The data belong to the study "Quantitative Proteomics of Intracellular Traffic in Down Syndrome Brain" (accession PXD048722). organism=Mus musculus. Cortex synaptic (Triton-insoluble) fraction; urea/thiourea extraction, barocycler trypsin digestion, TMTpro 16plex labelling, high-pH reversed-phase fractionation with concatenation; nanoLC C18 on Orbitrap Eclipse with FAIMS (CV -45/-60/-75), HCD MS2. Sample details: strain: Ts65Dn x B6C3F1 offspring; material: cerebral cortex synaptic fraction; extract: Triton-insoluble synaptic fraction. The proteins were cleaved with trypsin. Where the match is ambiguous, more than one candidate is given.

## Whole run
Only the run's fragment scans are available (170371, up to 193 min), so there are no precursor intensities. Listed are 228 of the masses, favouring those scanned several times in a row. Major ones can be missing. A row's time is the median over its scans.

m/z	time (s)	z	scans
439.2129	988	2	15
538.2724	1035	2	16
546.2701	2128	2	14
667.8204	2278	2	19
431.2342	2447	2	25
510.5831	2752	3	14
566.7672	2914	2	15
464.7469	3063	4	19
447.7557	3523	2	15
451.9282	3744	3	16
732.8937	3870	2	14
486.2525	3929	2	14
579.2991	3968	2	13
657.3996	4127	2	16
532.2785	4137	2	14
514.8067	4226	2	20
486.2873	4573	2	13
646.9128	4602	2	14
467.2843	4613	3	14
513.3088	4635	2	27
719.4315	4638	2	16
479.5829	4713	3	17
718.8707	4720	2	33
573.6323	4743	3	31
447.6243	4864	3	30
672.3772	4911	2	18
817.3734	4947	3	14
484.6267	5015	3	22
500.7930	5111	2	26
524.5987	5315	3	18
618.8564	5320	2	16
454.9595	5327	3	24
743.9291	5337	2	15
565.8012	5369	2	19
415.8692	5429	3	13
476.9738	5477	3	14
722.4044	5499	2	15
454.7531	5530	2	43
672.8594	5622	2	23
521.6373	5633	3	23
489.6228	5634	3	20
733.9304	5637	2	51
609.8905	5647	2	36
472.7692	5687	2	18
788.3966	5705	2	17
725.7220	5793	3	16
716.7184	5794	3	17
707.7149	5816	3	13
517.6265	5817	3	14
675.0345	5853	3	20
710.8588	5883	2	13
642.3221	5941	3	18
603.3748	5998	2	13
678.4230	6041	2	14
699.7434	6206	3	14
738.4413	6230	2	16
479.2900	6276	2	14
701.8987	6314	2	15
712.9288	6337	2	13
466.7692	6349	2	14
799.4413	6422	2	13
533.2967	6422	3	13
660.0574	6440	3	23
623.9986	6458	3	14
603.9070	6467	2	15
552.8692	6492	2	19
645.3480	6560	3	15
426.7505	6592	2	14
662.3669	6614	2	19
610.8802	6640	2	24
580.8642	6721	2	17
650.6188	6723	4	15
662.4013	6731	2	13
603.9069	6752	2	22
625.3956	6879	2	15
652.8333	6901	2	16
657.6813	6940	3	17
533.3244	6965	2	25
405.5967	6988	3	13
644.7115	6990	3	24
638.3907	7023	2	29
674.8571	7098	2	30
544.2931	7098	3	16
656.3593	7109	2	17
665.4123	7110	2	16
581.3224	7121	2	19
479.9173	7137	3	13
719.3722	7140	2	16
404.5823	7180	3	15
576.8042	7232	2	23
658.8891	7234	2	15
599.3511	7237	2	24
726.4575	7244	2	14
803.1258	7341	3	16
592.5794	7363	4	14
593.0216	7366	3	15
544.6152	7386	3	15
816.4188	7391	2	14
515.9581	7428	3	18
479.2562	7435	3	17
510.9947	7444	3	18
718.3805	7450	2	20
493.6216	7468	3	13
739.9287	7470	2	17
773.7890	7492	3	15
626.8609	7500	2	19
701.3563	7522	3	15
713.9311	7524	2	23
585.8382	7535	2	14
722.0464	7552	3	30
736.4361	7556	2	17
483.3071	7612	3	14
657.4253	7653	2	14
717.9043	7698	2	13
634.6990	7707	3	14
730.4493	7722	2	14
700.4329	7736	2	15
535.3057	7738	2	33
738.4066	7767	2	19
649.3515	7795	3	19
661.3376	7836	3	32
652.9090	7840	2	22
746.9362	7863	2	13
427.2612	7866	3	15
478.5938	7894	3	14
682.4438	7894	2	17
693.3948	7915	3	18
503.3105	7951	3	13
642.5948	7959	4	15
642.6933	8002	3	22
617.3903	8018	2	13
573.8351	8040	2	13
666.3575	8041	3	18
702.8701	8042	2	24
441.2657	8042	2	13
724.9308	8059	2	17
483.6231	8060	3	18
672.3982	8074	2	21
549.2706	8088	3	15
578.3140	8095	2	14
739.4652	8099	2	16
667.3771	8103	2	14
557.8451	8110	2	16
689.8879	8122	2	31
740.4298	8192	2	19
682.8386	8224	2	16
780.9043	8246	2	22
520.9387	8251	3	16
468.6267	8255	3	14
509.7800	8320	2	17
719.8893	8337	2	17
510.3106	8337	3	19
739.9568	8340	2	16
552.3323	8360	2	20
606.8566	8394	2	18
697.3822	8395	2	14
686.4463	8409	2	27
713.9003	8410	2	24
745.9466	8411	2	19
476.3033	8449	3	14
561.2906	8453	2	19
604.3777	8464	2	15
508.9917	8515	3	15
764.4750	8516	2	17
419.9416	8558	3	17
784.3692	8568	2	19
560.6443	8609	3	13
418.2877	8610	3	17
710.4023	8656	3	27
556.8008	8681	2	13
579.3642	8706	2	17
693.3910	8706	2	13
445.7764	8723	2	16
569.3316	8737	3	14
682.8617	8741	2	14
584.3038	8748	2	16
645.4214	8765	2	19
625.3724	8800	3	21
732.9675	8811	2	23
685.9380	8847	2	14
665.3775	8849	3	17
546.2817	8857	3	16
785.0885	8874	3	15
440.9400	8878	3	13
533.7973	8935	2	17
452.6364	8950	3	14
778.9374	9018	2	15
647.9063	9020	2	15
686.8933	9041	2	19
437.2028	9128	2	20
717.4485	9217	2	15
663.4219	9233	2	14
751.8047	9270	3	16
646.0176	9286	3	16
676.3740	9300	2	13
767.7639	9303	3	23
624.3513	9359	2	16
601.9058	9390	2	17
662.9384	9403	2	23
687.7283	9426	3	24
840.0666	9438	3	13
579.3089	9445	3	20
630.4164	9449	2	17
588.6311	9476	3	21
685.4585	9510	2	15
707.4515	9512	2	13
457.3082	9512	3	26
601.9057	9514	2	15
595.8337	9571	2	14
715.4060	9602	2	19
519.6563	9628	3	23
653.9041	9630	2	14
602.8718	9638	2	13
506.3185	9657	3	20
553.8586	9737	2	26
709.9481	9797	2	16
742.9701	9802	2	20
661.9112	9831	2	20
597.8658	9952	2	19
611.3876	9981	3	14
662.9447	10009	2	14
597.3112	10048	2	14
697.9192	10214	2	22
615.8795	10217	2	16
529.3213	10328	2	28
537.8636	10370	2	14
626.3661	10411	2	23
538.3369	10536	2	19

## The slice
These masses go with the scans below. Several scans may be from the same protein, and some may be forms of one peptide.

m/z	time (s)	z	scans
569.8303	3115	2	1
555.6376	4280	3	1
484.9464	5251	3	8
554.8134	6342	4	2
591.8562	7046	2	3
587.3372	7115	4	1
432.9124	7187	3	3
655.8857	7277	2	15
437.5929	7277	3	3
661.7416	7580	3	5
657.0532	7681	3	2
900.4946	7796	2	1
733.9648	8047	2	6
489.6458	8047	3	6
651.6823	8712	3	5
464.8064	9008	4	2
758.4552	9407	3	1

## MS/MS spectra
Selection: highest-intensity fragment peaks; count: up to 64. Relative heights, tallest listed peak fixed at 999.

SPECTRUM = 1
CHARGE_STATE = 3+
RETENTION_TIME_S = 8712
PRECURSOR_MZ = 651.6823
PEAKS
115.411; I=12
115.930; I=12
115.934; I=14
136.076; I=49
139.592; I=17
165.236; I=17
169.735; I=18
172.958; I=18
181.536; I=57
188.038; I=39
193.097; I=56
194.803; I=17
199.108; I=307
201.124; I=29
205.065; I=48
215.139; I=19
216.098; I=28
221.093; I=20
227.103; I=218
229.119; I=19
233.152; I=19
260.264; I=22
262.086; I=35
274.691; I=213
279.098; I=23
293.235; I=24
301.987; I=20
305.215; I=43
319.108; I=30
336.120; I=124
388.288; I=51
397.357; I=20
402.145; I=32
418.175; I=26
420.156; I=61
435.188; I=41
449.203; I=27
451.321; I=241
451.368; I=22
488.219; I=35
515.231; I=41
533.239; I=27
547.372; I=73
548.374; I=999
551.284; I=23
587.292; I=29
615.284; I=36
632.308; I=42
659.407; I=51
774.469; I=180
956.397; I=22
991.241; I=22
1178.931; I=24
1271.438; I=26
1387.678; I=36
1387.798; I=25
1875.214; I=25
ID: GM(ox)NTLVGYDLVPEPK(tmtpro)
Assignment confidence: secure
Protein: Cytochrome c oxidase subunit 5A, mitochondrial (Cox5a, P12787)
Peak annotations: 548.374 y2 | 199.108 int(PE-CO) | 451.321 y1 | 227.103 int(PE) | 274.691 y2^2+ | 774.469 y4 | 336.120 int(GYD) | 420.156 b4 | 193.097 int(GY-CO) | 659.407 y3-H2O | 136.076 immonium Y | 205.065 b2 | 305.215 tag ion | 632.308 b6 | 515.231 b5-H2O | 435.188 int(VGYD) | 615.284 b6-NH3 | 262.086 int(M(ox)N) | 402.145 b4-H2O | 319.108 b3 | 201.124 int(DL-CO) | 216.098 int(NT) | 533.239 b5 | 449.203 int(GYDL) | 279.098 int(YD) | 221.093 int(GY) | 229.119 int(DL) | 215.139 int(TL)

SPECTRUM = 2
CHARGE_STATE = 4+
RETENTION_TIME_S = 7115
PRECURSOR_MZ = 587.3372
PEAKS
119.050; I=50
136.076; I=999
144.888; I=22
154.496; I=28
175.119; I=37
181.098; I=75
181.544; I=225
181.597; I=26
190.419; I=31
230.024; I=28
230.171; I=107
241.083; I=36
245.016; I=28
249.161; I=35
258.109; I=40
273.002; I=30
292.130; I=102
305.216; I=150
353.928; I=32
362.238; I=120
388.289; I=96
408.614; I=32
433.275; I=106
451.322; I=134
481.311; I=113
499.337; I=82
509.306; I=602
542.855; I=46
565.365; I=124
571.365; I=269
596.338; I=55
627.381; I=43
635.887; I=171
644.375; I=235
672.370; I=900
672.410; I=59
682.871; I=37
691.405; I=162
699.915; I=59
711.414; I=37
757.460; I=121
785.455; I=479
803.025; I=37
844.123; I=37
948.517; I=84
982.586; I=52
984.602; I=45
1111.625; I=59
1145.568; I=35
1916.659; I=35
ID: (tmtpro)-GFYIYQEGSK(tmtpro)NK(tmtpro)
Assignment confidence: secure
Protein: Trifunctional enzyme subunit alpha, mitochondrial (Hadha, Q8BMS1)
Peak annotations: 136.076 immonium Y | 672.370 b3 | 509.306 b2 | 785.455 b4 | 571.365 y5^2+ | 644.375 a3 | 635.887 y6^2+ | 691.405 y7-NH3^2+ | 305.216 tag ion | 451.322 y1 | 565.365 y2 | 757.460 a4 | 362.238 b1 | 481.311 a2 | 292.130 int(YQ) | 948.517 b5 | 499.337 y3^2+ | 699.915 y7^2+ | 542.855 y4^2+ | 258.109 int(QE)

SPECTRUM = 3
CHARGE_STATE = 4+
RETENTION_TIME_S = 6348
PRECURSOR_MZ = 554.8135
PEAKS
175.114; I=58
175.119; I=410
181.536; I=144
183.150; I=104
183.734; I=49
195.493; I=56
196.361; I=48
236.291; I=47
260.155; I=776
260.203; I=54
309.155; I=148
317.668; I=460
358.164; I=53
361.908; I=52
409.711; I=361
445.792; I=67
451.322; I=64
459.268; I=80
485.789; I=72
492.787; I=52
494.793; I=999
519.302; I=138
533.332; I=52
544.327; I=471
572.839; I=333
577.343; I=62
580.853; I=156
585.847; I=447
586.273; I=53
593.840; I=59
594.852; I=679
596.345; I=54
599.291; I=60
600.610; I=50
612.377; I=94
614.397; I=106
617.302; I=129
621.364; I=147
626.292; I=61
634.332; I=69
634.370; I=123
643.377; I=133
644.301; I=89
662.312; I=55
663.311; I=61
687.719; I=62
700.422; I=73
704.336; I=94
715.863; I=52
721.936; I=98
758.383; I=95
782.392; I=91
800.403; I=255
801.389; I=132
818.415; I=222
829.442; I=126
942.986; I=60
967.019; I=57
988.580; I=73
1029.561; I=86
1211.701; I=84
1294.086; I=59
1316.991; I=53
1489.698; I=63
ID: (tmtpro)-IGRIEDVTPIPSDSTRR
Assignment confidence: secure
Protein: Small ribosomal subunit protein uS11 (Rps14, P62264)
Peak annotations: 494.793 b6^2+ | 260.155 y4^2+ | 594.852 b8^2+ | 544.327 b7^2+ | 317.668 y5^2+ | 585.847 b8-H2O^2+ | 175.119 y1 | 409.711 y7^2+ | 800.403 y7-H2O | 818.415 y7 | 309.155 y5-NH3^2+ | 519.302 y4 | 643.377 b9^2+ | 801.389 y7-NH3 | 617.302 y5-NH3 | 634.370 b9-H2O^2+ | 614.397 b3-NH3 | 704.336 y6-NH3 | 644.301 int(PSDSTR) | 988.580 b6 | 485.789 b6-H2O^2+ | 634.332 y5 | 358.164 int(IED)

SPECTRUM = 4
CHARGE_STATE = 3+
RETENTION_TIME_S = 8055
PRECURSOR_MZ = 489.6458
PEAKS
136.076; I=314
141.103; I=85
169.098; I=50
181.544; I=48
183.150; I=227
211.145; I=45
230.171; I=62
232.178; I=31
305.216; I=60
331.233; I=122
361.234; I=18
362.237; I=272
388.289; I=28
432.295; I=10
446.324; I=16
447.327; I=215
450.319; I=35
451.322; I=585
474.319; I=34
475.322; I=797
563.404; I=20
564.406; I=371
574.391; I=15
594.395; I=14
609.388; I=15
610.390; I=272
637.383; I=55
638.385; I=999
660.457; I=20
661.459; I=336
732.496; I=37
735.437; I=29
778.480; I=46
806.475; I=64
ID: (tmtpro)-GLYPAPLK(tmtpro)
Assignment confidence: secure
Protein: Trifunctional enzyme subunit alpha, mitochondrial (Hadha, Q8BMS1)
Peak annotations: 638.385 b3 | 475.322 b2 | 451.322 y1 | 564.406 y2 | 661.459 y3 | 136.076 immonium Y | 610.390 a3 | 362.237 b1 | 183.150 int(PL-CO) | 447.327 a2 | 331.233 y3^2+ | 141.103 int(PA-CO) | 806.475 b5 | 305.216 tag ion | 169.098 int(PA) | 778.480 a5 | 211.145 int(PL) | 732.496 y4 | 735.437 b4

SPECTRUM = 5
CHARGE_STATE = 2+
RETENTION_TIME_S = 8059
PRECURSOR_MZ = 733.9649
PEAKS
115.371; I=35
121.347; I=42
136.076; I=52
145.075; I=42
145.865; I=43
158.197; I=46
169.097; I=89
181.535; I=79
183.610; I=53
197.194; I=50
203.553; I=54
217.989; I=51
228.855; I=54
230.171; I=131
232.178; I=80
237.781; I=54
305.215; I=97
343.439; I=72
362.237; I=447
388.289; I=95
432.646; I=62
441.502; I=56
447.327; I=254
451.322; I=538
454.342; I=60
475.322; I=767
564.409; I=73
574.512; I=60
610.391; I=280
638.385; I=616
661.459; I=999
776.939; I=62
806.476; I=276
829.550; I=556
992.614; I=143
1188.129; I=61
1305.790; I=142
The same neutral mass as scan 4, at another charge and at about the same time. The peaks in common include scan 4's b1, b2, b3, b5, y1, y2 and y3.
ID: (tmtpro)-GLYPAPLK(tmtpro)
Assignment confidence: secure
Protein: Trifunctional enzyme subunit alpha, mitochondrial (Hadha, Q8BMS1)
Peak annotations: 661.459 y3 | 475.322 b2 | 638.385 b3 | 829.550 y5 | 451.322 y1 | 362.237 b1 | 610.391 a3 | 806.476 b5 | 447.327 a2 | 992.614 y6 | 305.215 tag ion | 169.097 int(PA) | 564.409 y2 | 136.076 immonium Y

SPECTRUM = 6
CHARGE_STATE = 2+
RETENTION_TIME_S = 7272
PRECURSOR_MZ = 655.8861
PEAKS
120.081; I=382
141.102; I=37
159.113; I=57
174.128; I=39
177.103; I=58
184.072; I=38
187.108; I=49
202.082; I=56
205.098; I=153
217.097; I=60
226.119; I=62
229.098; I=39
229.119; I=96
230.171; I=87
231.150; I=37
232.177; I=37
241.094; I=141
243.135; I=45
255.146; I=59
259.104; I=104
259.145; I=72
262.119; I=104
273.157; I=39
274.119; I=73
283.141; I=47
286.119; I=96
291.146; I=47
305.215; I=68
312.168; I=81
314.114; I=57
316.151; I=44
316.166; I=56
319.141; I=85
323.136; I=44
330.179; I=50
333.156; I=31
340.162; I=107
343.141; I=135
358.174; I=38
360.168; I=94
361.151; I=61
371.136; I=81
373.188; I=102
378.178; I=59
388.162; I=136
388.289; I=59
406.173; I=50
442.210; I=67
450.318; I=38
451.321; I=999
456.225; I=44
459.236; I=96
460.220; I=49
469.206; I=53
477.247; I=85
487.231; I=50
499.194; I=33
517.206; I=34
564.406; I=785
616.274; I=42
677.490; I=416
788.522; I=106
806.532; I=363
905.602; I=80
ID: FGGGSVELLK(tmtpro)
Assignment confidence: secure
Protein: Trifunctional enzyme subunit alpha, mitochondrial (Hadha, Q8BMS1)
Peak annotations: 451.321 y1 | 564.406 y2 | 677.490 y3 | 120.081 immonium F | 806.532 y4 | 205.098 b2 | 388.162 b5-H2O | 788.522 y4-H2O | 259.104 int(GGGS) | 262.119 b3 | 229.119 int(VE) | 319.141 b4 | 905.602 y5 | 305.215 tag ion | 378.178 a5 | 177.103 a2 | 159.113 int(SV-CO) | 202.082 int(GGS) | 406.173 b5 | 487.231 b6-H2O | 187.108 int(SV) | 291.146 a4 | 243.135 int(EL) | 316.151 int(SVE) | 616.274 b7-H2O | 184.072 int(GGS-H2O)

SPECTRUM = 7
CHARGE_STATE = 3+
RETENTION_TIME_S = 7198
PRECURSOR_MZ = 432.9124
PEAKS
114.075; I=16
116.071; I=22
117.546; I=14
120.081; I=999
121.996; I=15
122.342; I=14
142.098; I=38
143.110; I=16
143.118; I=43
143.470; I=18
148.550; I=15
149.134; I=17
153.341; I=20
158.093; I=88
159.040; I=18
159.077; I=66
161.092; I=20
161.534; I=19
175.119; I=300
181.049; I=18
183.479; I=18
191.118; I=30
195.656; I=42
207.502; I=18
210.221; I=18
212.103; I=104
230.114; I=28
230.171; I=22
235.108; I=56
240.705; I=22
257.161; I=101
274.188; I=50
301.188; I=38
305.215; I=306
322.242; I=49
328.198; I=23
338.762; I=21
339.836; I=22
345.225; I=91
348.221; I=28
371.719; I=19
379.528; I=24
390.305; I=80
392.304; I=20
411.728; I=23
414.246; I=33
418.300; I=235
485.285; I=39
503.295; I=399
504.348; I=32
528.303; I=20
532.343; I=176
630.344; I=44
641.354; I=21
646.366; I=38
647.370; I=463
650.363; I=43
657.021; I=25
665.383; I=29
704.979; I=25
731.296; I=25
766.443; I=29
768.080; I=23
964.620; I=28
ID: (tmtpro)-LNDFASAVR
Assignment confidence: secure
Protein: Cytochrome c oxidase subunit 5A, mitochondrial (Cox5a, P12787)
Peak annotations: 120.081 immonium F | 647.370 b3 | 503.295 y5 | 305.215 tag ion | 175.119 y1 | 418.300 b1 | 532.343 b2 | 212.103 int(ASA-H2O) | 257.161 y2-NH3 | 345.225 y3 | 158.093 y1-NH3 | 390.305 a1 | 159.077 int(AS) | 274.188 y2 | 630.344 b3-NH3 | 650.363 y6 | 485.285 y5-H2O | 414.246 y4-H2O | 504.348 a2 | 230.114 int(ASA) | 328.198 y3-NH3

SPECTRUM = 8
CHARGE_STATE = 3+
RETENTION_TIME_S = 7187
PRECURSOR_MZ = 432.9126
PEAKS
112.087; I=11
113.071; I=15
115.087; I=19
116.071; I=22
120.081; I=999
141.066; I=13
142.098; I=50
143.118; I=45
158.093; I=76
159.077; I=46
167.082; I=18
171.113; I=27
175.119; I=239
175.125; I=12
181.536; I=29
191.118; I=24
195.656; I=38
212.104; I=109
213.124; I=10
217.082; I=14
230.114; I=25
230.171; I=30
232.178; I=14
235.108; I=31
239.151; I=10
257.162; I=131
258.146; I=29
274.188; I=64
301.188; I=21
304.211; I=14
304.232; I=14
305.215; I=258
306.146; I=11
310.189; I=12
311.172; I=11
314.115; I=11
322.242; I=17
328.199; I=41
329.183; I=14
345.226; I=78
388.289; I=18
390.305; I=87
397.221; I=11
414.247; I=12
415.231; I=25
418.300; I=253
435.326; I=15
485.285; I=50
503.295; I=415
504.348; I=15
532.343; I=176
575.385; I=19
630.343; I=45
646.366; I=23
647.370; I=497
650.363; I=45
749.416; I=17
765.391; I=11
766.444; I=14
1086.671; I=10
The same precursor as scan 7 and at about the same time. Shared peaks include that scan's b1, b2, b3, y1, y2, y3, y5 and y6.
ID: (tmtpro)-LNDFASAVR
Assignment confidence: secure
Protein: Cytochrome c oxidase subunit 5A, mitochondrial (Cox5a, P12787)
Peak annotations: 120.081 immonium F | 647.370 b3 | 503.295 y5 | 305.215 tag ion | 418.300 b1 | 175.119 y1 | 532.343 b2 | 257.162 y2-NH3 | 212.104 int(ASA-H2O) | 390.305 a1 | 345.226 y3 | 158.093 y1-NH3 | 274.188 y2 | 485.285 y5-H2O | 159.077 int(AS) | 143.118 int(AV-CO) | 630.343 b3-NH3 | 650.363 y6 | 328.199 y3-NH3 | 258.146 int(SAV) | 171.113 int(AV) | 415.231 y4-NH3 | 230.114 int(ASA) | 504.348 a2 | 329.183 int(ASAV) | 141.066 int(AS-H2O) | 414.247 y4-H2O | 765.391 y7 | 112.087 immonium R-NH3 | 306.146 int(FAS)

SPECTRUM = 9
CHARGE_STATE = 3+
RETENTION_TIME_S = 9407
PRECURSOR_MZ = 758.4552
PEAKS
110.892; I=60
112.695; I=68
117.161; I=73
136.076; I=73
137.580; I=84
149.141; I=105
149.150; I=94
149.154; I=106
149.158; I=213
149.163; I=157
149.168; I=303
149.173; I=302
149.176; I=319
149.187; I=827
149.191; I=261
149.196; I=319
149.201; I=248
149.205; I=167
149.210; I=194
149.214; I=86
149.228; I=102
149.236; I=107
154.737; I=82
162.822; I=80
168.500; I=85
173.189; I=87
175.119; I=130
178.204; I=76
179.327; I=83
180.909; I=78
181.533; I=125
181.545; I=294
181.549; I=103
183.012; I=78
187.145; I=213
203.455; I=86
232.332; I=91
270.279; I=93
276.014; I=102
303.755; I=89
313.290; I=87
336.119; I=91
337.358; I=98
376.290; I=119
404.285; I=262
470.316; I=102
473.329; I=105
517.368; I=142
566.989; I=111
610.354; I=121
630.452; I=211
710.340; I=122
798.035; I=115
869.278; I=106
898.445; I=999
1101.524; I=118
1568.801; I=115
ID: (tmtpro)-VIIVVK(tmtpro)DGPGFYTTR
Assignment confidence: probable
Protein: Trifunctional enzyme subunit alpha, mitochondrial (Hadha, Q8BMS1)
Peak annotations: 898.445 y8 | 404.285 b1 | 630.452 b3 | 517.368 b2 | 175.119 y1 | 376.290 a1 | 136.076 immonium Y

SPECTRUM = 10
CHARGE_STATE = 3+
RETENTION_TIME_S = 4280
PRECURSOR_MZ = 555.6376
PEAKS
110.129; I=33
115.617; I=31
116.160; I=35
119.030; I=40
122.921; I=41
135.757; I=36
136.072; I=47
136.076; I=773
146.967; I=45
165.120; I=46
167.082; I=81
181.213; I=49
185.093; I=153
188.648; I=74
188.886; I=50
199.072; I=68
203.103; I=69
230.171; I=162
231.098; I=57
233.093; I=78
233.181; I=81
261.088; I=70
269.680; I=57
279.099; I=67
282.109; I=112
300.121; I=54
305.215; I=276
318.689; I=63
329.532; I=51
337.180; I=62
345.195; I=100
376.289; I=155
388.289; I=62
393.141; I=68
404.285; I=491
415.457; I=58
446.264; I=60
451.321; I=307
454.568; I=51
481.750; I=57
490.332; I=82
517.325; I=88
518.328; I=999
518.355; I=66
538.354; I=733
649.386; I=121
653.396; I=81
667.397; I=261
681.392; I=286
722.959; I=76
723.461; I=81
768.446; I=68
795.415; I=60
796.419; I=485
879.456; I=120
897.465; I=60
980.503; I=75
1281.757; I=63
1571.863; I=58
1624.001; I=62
ID: (tmtpro)-VNYDTTESK(tmtpro)
Assignment confidence: secure
Protein: U1 small nuclear ribonucleoprotein 70 kDa (Snrnp70, Q62376)
Peak annotations: 518.328 b2 | 136.076 immonium Y | 538.354 y2 | 404.285 b1 | 796.419 b4 | 451.321 y1 | 681.392 b3 | 305.215 tag ion | 667.397 y3 | 376.289 a1 | 185.093 int(TT-H2O) | 649.386 y3-H2O | 879.456 b5-H2O | 490.332 a2 | 653.396 a3 | 980.503 b6-H2O | 203.103 int(TT) | 768.446 y4 | 393.141 int(NYD) | 279.099 int(YD) | 897.465 b5 | 231.098 int(TE) | 269.680 y2^2+

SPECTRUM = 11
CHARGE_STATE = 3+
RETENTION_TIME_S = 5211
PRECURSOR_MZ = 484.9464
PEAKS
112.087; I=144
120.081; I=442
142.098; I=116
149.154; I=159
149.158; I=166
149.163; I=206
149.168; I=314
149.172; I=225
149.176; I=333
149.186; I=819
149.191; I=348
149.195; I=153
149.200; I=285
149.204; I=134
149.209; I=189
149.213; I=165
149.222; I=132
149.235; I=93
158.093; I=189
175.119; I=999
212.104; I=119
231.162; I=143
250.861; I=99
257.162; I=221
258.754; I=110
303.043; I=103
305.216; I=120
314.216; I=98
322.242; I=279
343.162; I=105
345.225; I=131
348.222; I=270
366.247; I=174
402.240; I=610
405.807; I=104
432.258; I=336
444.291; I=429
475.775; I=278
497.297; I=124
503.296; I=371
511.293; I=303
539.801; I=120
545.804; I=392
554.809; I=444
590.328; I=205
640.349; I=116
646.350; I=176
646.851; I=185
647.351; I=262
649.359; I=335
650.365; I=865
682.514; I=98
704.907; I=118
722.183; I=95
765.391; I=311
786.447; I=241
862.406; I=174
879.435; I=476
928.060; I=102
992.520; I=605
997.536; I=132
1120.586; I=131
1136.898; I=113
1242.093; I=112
Compared with scan 8, this peptide measures about 156.10 Da heavier. Shared peaks include that scan's y1, y3, y5, y6 and y7.
ID: (tmtpro)-RLNDFASAVR
Assignment confidence: secure
Protein: Cytochrome c oxidase subunit 5A, mitochondrial (Cox5a, P12787)
Peak annotations: 175.119 y1 | 650.365 y6 | 402.240 b4^2+ | 992.520 y9 | 879.435 y8 | 554.809 b7^2+ | 120.081 immonium F | 545.804 b7-H2O^2+ | 503.296 y5 | 432.258 y4 | 765.391 y7 | 511.293 b6^2+ | 475.775 b5^2+ | 786.447 b4-NH3 | 257.162 y2-NH3 | 590.328 b8^2+ | 158.093 y1-NH3 | 862.406 y8-NH3 | 112.087 immonium R-NH3 | 231.162 b1^2+ | 345.225 y3 | 305.216 tag ion | 343.162 int(LND)

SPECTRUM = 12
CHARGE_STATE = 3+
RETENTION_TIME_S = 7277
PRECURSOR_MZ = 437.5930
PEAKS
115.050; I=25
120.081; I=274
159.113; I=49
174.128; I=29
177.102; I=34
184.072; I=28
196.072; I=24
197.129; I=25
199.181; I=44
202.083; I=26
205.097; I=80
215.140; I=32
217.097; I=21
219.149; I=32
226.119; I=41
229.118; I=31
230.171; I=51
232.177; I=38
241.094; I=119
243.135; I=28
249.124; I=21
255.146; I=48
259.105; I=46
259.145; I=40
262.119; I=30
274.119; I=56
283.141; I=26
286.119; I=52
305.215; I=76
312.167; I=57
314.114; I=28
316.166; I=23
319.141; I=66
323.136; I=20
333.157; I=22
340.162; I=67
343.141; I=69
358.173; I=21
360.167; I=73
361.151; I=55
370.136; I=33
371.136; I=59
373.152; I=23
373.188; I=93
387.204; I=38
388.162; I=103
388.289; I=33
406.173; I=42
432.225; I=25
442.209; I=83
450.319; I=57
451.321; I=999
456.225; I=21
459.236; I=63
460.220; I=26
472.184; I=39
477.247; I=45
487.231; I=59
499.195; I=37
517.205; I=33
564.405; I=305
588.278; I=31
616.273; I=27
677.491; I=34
The same neutral mass as scan 6, in a different charge state and at about the same time. Shared peaks include scan 6's b2, b3, b4, b5, y1, y2 and y3.
ID: FGGGSVELLK(tmtpro)
Assignment confidence: secure
Protein: Trifunctional enzyme subunit alpha, mitochondrial (Hadha, Q8BMS1)
Peak annotations: 451.321 y1 | 564.405 y2 | 120.081 immonium F | 388.162 b5-H2O | 205.097 b2 | 305.215 tag ion | 319.141 b4 | 487.231 b6-H2O | 259.105 int(GGGS) | 406.173 b5 | 177.102 a2 | 677.491 y3 | 215.140 int(EL-CO) | 229.118 int(VE) | 262.119 b3 | 243.135 int(EL) | 184.072 int(GGS-H2O) | 616.273 b7-H2O | 202.083 int(GGS) | 115.050 int(GG)

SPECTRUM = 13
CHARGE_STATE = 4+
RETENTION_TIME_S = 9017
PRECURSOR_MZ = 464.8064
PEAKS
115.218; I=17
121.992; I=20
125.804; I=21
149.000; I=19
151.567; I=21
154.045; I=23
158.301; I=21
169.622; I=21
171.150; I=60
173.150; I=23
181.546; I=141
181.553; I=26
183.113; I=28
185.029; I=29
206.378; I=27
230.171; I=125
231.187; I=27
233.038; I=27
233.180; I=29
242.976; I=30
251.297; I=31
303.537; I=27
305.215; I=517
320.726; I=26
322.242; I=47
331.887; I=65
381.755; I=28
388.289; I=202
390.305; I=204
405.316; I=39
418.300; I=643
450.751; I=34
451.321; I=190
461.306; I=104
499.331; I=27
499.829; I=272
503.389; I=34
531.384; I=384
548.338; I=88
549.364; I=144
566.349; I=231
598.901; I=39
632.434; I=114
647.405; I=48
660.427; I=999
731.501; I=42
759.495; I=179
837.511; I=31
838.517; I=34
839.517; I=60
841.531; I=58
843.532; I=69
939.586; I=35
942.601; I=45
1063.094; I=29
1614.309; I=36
ID: (tmtpro)-ILEVVK(tmtpro)DK(tmtpro)
Assignment confidence: secure
Protein: Cytochrome c oxidase subunit 5A, mitochondrial (Cox5a, P12787)
Peak annotations: 660.427 b3 | 418.300 b1 | 305.215 tag ion | 531.384 b2 | 499.829 y3^2+ | 566.349 y2 | 390.305 a1 | 451.321 y1 | 759.495 b4 | 549.364 y4^2+ | 632.434 a3 | 548.338 y2-H2O | 647.405 int(VK(tmtpro)D) | 731.501 a4 | 598.901 y5^2+ | 503.389 a2

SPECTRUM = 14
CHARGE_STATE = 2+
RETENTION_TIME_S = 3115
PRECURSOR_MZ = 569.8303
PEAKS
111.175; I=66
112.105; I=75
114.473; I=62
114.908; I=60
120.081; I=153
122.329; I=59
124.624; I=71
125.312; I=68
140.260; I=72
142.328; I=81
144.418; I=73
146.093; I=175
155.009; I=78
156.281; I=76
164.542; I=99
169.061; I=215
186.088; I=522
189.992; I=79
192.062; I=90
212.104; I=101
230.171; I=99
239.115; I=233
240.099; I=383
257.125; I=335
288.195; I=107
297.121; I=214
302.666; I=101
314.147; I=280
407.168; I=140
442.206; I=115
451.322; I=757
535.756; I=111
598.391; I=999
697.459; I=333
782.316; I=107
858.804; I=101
ID: GQQQVFK(tmtpro)
Assignment confidence: secure
Protein: Trifunctional enzyme subunit alpha, mitochondrial (Hadha, Q8BMS1)
Peak annotations: 598.391 y2 | 451.322 y1 | 186.088 b2 | 257.125 int(QQ) | 697.459 y3 | 314.147 b3 | 169.061 b2-NH3 | 297.121 b3-NH3 | 120.081 immonium F | 442.206 b4

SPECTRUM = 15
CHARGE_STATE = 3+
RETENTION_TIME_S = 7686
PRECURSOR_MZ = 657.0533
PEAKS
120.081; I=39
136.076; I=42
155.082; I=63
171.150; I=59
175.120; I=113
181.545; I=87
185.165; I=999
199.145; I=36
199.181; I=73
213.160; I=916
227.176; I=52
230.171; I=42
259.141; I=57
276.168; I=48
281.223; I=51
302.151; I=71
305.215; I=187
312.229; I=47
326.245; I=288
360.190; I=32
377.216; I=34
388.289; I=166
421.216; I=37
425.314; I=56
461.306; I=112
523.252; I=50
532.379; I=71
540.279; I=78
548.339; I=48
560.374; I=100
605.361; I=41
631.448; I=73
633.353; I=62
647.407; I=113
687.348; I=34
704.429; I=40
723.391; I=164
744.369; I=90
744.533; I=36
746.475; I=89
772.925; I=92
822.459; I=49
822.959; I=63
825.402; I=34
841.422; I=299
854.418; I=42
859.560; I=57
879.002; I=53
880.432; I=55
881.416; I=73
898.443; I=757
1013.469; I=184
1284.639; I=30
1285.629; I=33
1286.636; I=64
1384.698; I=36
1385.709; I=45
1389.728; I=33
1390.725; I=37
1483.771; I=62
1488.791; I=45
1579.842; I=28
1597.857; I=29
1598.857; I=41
Compared with scan 9, this peptide measures about 304.21 Da lighter. The peaks in common include that scan's y1 and y8. Moved by the same mass: that scan's b2 to 213.160, b3 to 326.245.
ID: VIIVVK(tmtpro)DGPGFYTTR
Assignment confidence: secure
Protein: Trifunctional enzyme subunit alpha, mitochondrial (Hadha, Q8BMS1)
Peak annotations: 185.165 a2 | 213.160 b2 | 898.443 y8 | 841.422 y7 | 326.245 b3 | 305.215 tag ion | 1013.469 y9 | 723.391 y10^2+ | 647.407 int(VK(tmtpro)D) | 175.120 y1 | 772.925 y11^2+ | 744.369 y6 | 746.475 int(VVK(tmtpro)D) | 540.279 y4 | 631.448 int(VVK(tmtpro)) | 881.416 y8-NH3 | 199.181 int(II-CO) | 532.379 int(VK(tmtpro)) | 302.151 int(PGF) | 822.959 y12^2+ isotope | 155.082 int(GP) | 171.150 int(VV-CO) | 259.141 y2-NH3 | 425.314 b4 | 880.432 y8-H2O | 879.002 y13^2+ | 227.176 int(II) | 523.252 y4-NH3 | 822.459 y12^2+ | 276.168 y2 | 548.339 int(K(tmtpro)D) | 312.229 int(IVV) | 136.076 immonium Y | 605.361 int(K(tmtpro)DG) | 704.429 int(VK(tmtpro)DG) | 120.081 immonium F | 421.216 y7^2+ | 744.533 int(IVVK(tmtpro)) | 199.145 int(VV) | 687.348 y5 | 377.216 y3 | 360.190 y3-NH3

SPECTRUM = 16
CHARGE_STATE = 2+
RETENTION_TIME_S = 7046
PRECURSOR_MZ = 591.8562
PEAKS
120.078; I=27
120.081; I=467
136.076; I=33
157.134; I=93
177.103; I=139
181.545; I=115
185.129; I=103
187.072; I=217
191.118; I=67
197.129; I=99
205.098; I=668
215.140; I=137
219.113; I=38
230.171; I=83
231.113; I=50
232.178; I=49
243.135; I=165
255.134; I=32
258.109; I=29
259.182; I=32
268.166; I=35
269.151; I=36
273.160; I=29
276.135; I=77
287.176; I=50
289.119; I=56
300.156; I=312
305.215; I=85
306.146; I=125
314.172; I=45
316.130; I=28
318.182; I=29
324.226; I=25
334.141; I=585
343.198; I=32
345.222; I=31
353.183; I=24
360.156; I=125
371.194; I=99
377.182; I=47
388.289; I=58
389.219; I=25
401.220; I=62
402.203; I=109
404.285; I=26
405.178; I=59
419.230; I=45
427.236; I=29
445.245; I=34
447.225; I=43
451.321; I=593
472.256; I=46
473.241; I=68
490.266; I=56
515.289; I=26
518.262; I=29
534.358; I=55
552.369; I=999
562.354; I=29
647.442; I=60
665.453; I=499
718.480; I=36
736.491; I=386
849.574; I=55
ID: FGELALTK(tmtpro)
Assignment confidence: secure
Protein: Trifunctional enzyme subunit alpha, mitochondrial (Hadha, Q8BMS1)
Peak annotations: 552.369 y2 | 205.098 b2 | 451.321 y1 | 334.141 b3 | 665.453 y3 | 120.081 immonium F | 736.491 y4 | 300.156 int(GEL) | 187.072 int(GE) | 243.135 int(EL) | 177.103 a2 | 215.140 int(LT) | 306.146 a3 | 185.129 int(LA) | 371.194 int(GELA) | 197.129 int(LT-H2O) | 157.134 int(LA-CO) | 305.215 tag ion | 647.442 y3-H2O | 490.266 a5 | 534.358 y2-H2O | 849.574 y5 | 314.172 int(ELA) | 419.230 a4 | 447.225 b4 | 718.480 y4-H2O | 518.262 b5 | 316.130 b3-H2O

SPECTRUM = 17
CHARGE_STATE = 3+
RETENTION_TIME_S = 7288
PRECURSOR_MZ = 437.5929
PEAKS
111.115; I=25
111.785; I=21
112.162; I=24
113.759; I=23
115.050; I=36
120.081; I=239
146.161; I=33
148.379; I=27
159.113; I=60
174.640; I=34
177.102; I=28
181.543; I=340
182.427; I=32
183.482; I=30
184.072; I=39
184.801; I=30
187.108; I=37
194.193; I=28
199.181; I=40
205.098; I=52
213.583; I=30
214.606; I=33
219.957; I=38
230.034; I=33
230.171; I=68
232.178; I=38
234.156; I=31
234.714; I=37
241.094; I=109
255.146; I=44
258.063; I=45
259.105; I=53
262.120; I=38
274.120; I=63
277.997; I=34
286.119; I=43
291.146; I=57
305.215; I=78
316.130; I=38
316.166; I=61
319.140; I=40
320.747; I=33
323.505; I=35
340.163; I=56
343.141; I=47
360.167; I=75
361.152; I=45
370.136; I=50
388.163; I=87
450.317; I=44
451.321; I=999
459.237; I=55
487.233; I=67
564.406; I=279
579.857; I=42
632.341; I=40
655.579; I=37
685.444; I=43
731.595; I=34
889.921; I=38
Same precursor as scan 12 and at about the same time. Recurring here: scan 12's b2, b3, b4, y1 and y2.
ID: FGGGSVELLK(tmtpro)
Assignment confidence: secure
Protein: Trifunctional enzyme subunit alpha, mitochondrial (Hadha, Q8BMS1)
Peak annotations: 451.321 y1 | 564.406 y2 | 120.081 immonium F | 388.163 b5-H2O | 305.215 tag ion | 487.233 b6-H2O | 159.113 int(SV-CO) | 291.146 a4 | 259.105 int(GGGS) | 205.098 b2 | 319.140 b4 | 262.120 b3 | 187.108 int(SV) | 115.050 int(GG) | 177.102 a2

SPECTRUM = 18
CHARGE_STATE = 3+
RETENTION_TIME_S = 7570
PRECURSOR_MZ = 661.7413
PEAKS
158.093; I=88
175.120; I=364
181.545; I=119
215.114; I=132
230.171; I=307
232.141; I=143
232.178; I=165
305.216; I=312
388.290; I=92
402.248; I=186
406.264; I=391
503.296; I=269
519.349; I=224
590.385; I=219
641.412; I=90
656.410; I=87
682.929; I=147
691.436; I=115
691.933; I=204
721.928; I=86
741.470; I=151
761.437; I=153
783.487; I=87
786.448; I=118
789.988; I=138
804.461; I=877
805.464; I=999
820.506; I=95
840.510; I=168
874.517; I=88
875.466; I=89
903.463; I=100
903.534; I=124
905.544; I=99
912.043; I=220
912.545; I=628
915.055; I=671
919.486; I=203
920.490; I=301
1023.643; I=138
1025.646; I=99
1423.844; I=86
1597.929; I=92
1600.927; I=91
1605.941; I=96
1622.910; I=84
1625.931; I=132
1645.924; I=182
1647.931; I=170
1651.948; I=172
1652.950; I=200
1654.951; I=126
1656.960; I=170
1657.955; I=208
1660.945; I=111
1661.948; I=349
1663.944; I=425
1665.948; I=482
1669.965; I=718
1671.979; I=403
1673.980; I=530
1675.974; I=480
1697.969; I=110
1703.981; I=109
ID: (tmtpro)-TLLK(tmtpro)DTTVTGLGR
Assignment confidence: secure
Protein: Trifunctional enzyme subunit alpha, mitochondrial (Hadha, Q8BMS1)
Peak annotations: 804.461 y8 | 406.264 b1 | 175.120 y1 | 305.216 tag ion | 503.296 y5 | 519.349 b2 | 590.385 b5^2+ | 919.486 y9 | 402.248 y4 | 232.141 y2 | 215.114 y2-NH3 | 786.448 y8-H2O | 691.436 b7^2+ | 158.093 y1-NH3

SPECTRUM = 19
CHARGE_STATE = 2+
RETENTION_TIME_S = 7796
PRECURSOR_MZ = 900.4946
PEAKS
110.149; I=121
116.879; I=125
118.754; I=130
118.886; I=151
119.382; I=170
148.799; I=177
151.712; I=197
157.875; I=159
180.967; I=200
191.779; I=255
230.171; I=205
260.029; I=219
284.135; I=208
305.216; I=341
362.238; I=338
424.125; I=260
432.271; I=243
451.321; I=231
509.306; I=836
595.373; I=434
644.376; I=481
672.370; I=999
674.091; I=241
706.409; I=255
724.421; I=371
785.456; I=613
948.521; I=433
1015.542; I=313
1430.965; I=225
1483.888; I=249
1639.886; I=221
Compared with scan 2, the neutral mass is about 546.35 Da lighter. Shared peaks include scan 2's b1, b2, b3, b4, b5 and y1.
ID: (tmtpro)-GFYIYQEGSK(tmtpro)
Assignment confidence: secure
Protein: Trifunctional enzyme subunit alpha, mitochondrial (Hadha, Q8BMS1)
Peak annotations: 672.370 b3 | 509.306 b2 | 785.456 b4 | 644.376 a3 | 595.373 y3 | 948.521 b5 | 724.421 y4 | 305.216 tag ion | 362.238 b1 | 1015.542 y6 | 706.409 y4-H2O | 451.321 y1

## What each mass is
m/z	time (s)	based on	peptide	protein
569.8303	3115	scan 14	GQQQVFK(tmtpro)	Hadha
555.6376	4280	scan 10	(tmtpro)-VNYDTTESK(tmtpro)	Snrnp70
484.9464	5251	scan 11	(tmtpro)-RLNDFASAVR	Cox5a
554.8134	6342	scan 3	(tmtpro)-IGRIEDVTPIPSDSTRR	Rps14
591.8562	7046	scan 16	FGELALTK(tmtpro)	Hadha
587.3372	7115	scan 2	(tmtpro)-GFYIYQEGSK(tmtpro)NK(tmtpro)	Hadha
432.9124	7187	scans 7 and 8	(tmtpro)-LNDFASAVR	Cox5a
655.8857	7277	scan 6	FGGGSVELLK(tmtpro)	Hadha
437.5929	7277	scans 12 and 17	FGGGSVELLK(tmtpro)	Hadha
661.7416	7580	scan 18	(tmtpro)-TLLK(tmtpro)DTTVTGLGR	Hadha
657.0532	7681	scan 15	VIIVVK(tmtpro)DGPGFYTTR	Hadha
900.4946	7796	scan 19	(tmtpro)-GFYIYQEGSK(tmtpro)	Hadha
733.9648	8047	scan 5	(tmtpro)-GLYPAPLK(tmtpro)	Hadha
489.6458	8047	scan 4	(tmtpro)-GLYPAPLK(tmtpro)	Hadha
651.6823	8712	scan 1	GM(ox)NTLVGYDLVPEPK(tmtpro)	Cox5a
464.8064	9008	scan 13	(tmtpro)-ILEVVK(tmtpro)DK(tmtpro)	Cox5a
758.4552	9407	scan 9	(tmtpro)-VIIVVK(tmtpro)DGPGFYTTR	Hadha

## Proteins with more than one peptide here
- Scans 1, 7, 8, 11 and 13: 4 peptides of Cytochrome c oxidase subunit 5A, mitochondrial (Cox5a, P12787). These scans cover residues 69-83 and 94-111 of its 146 residues.
- Scans 2, 4, 5, 6, 9, 12, 14, 15, 16, 17, 18 and 19: 8 peptides of Trifunctional enzyme subunit alpha, mitochondrial (Hadha, Q8BMS1). These scans cover residues 296-303, 327-334, 387-406, 535-549, 611-620 and 635-646 of its 763 residues.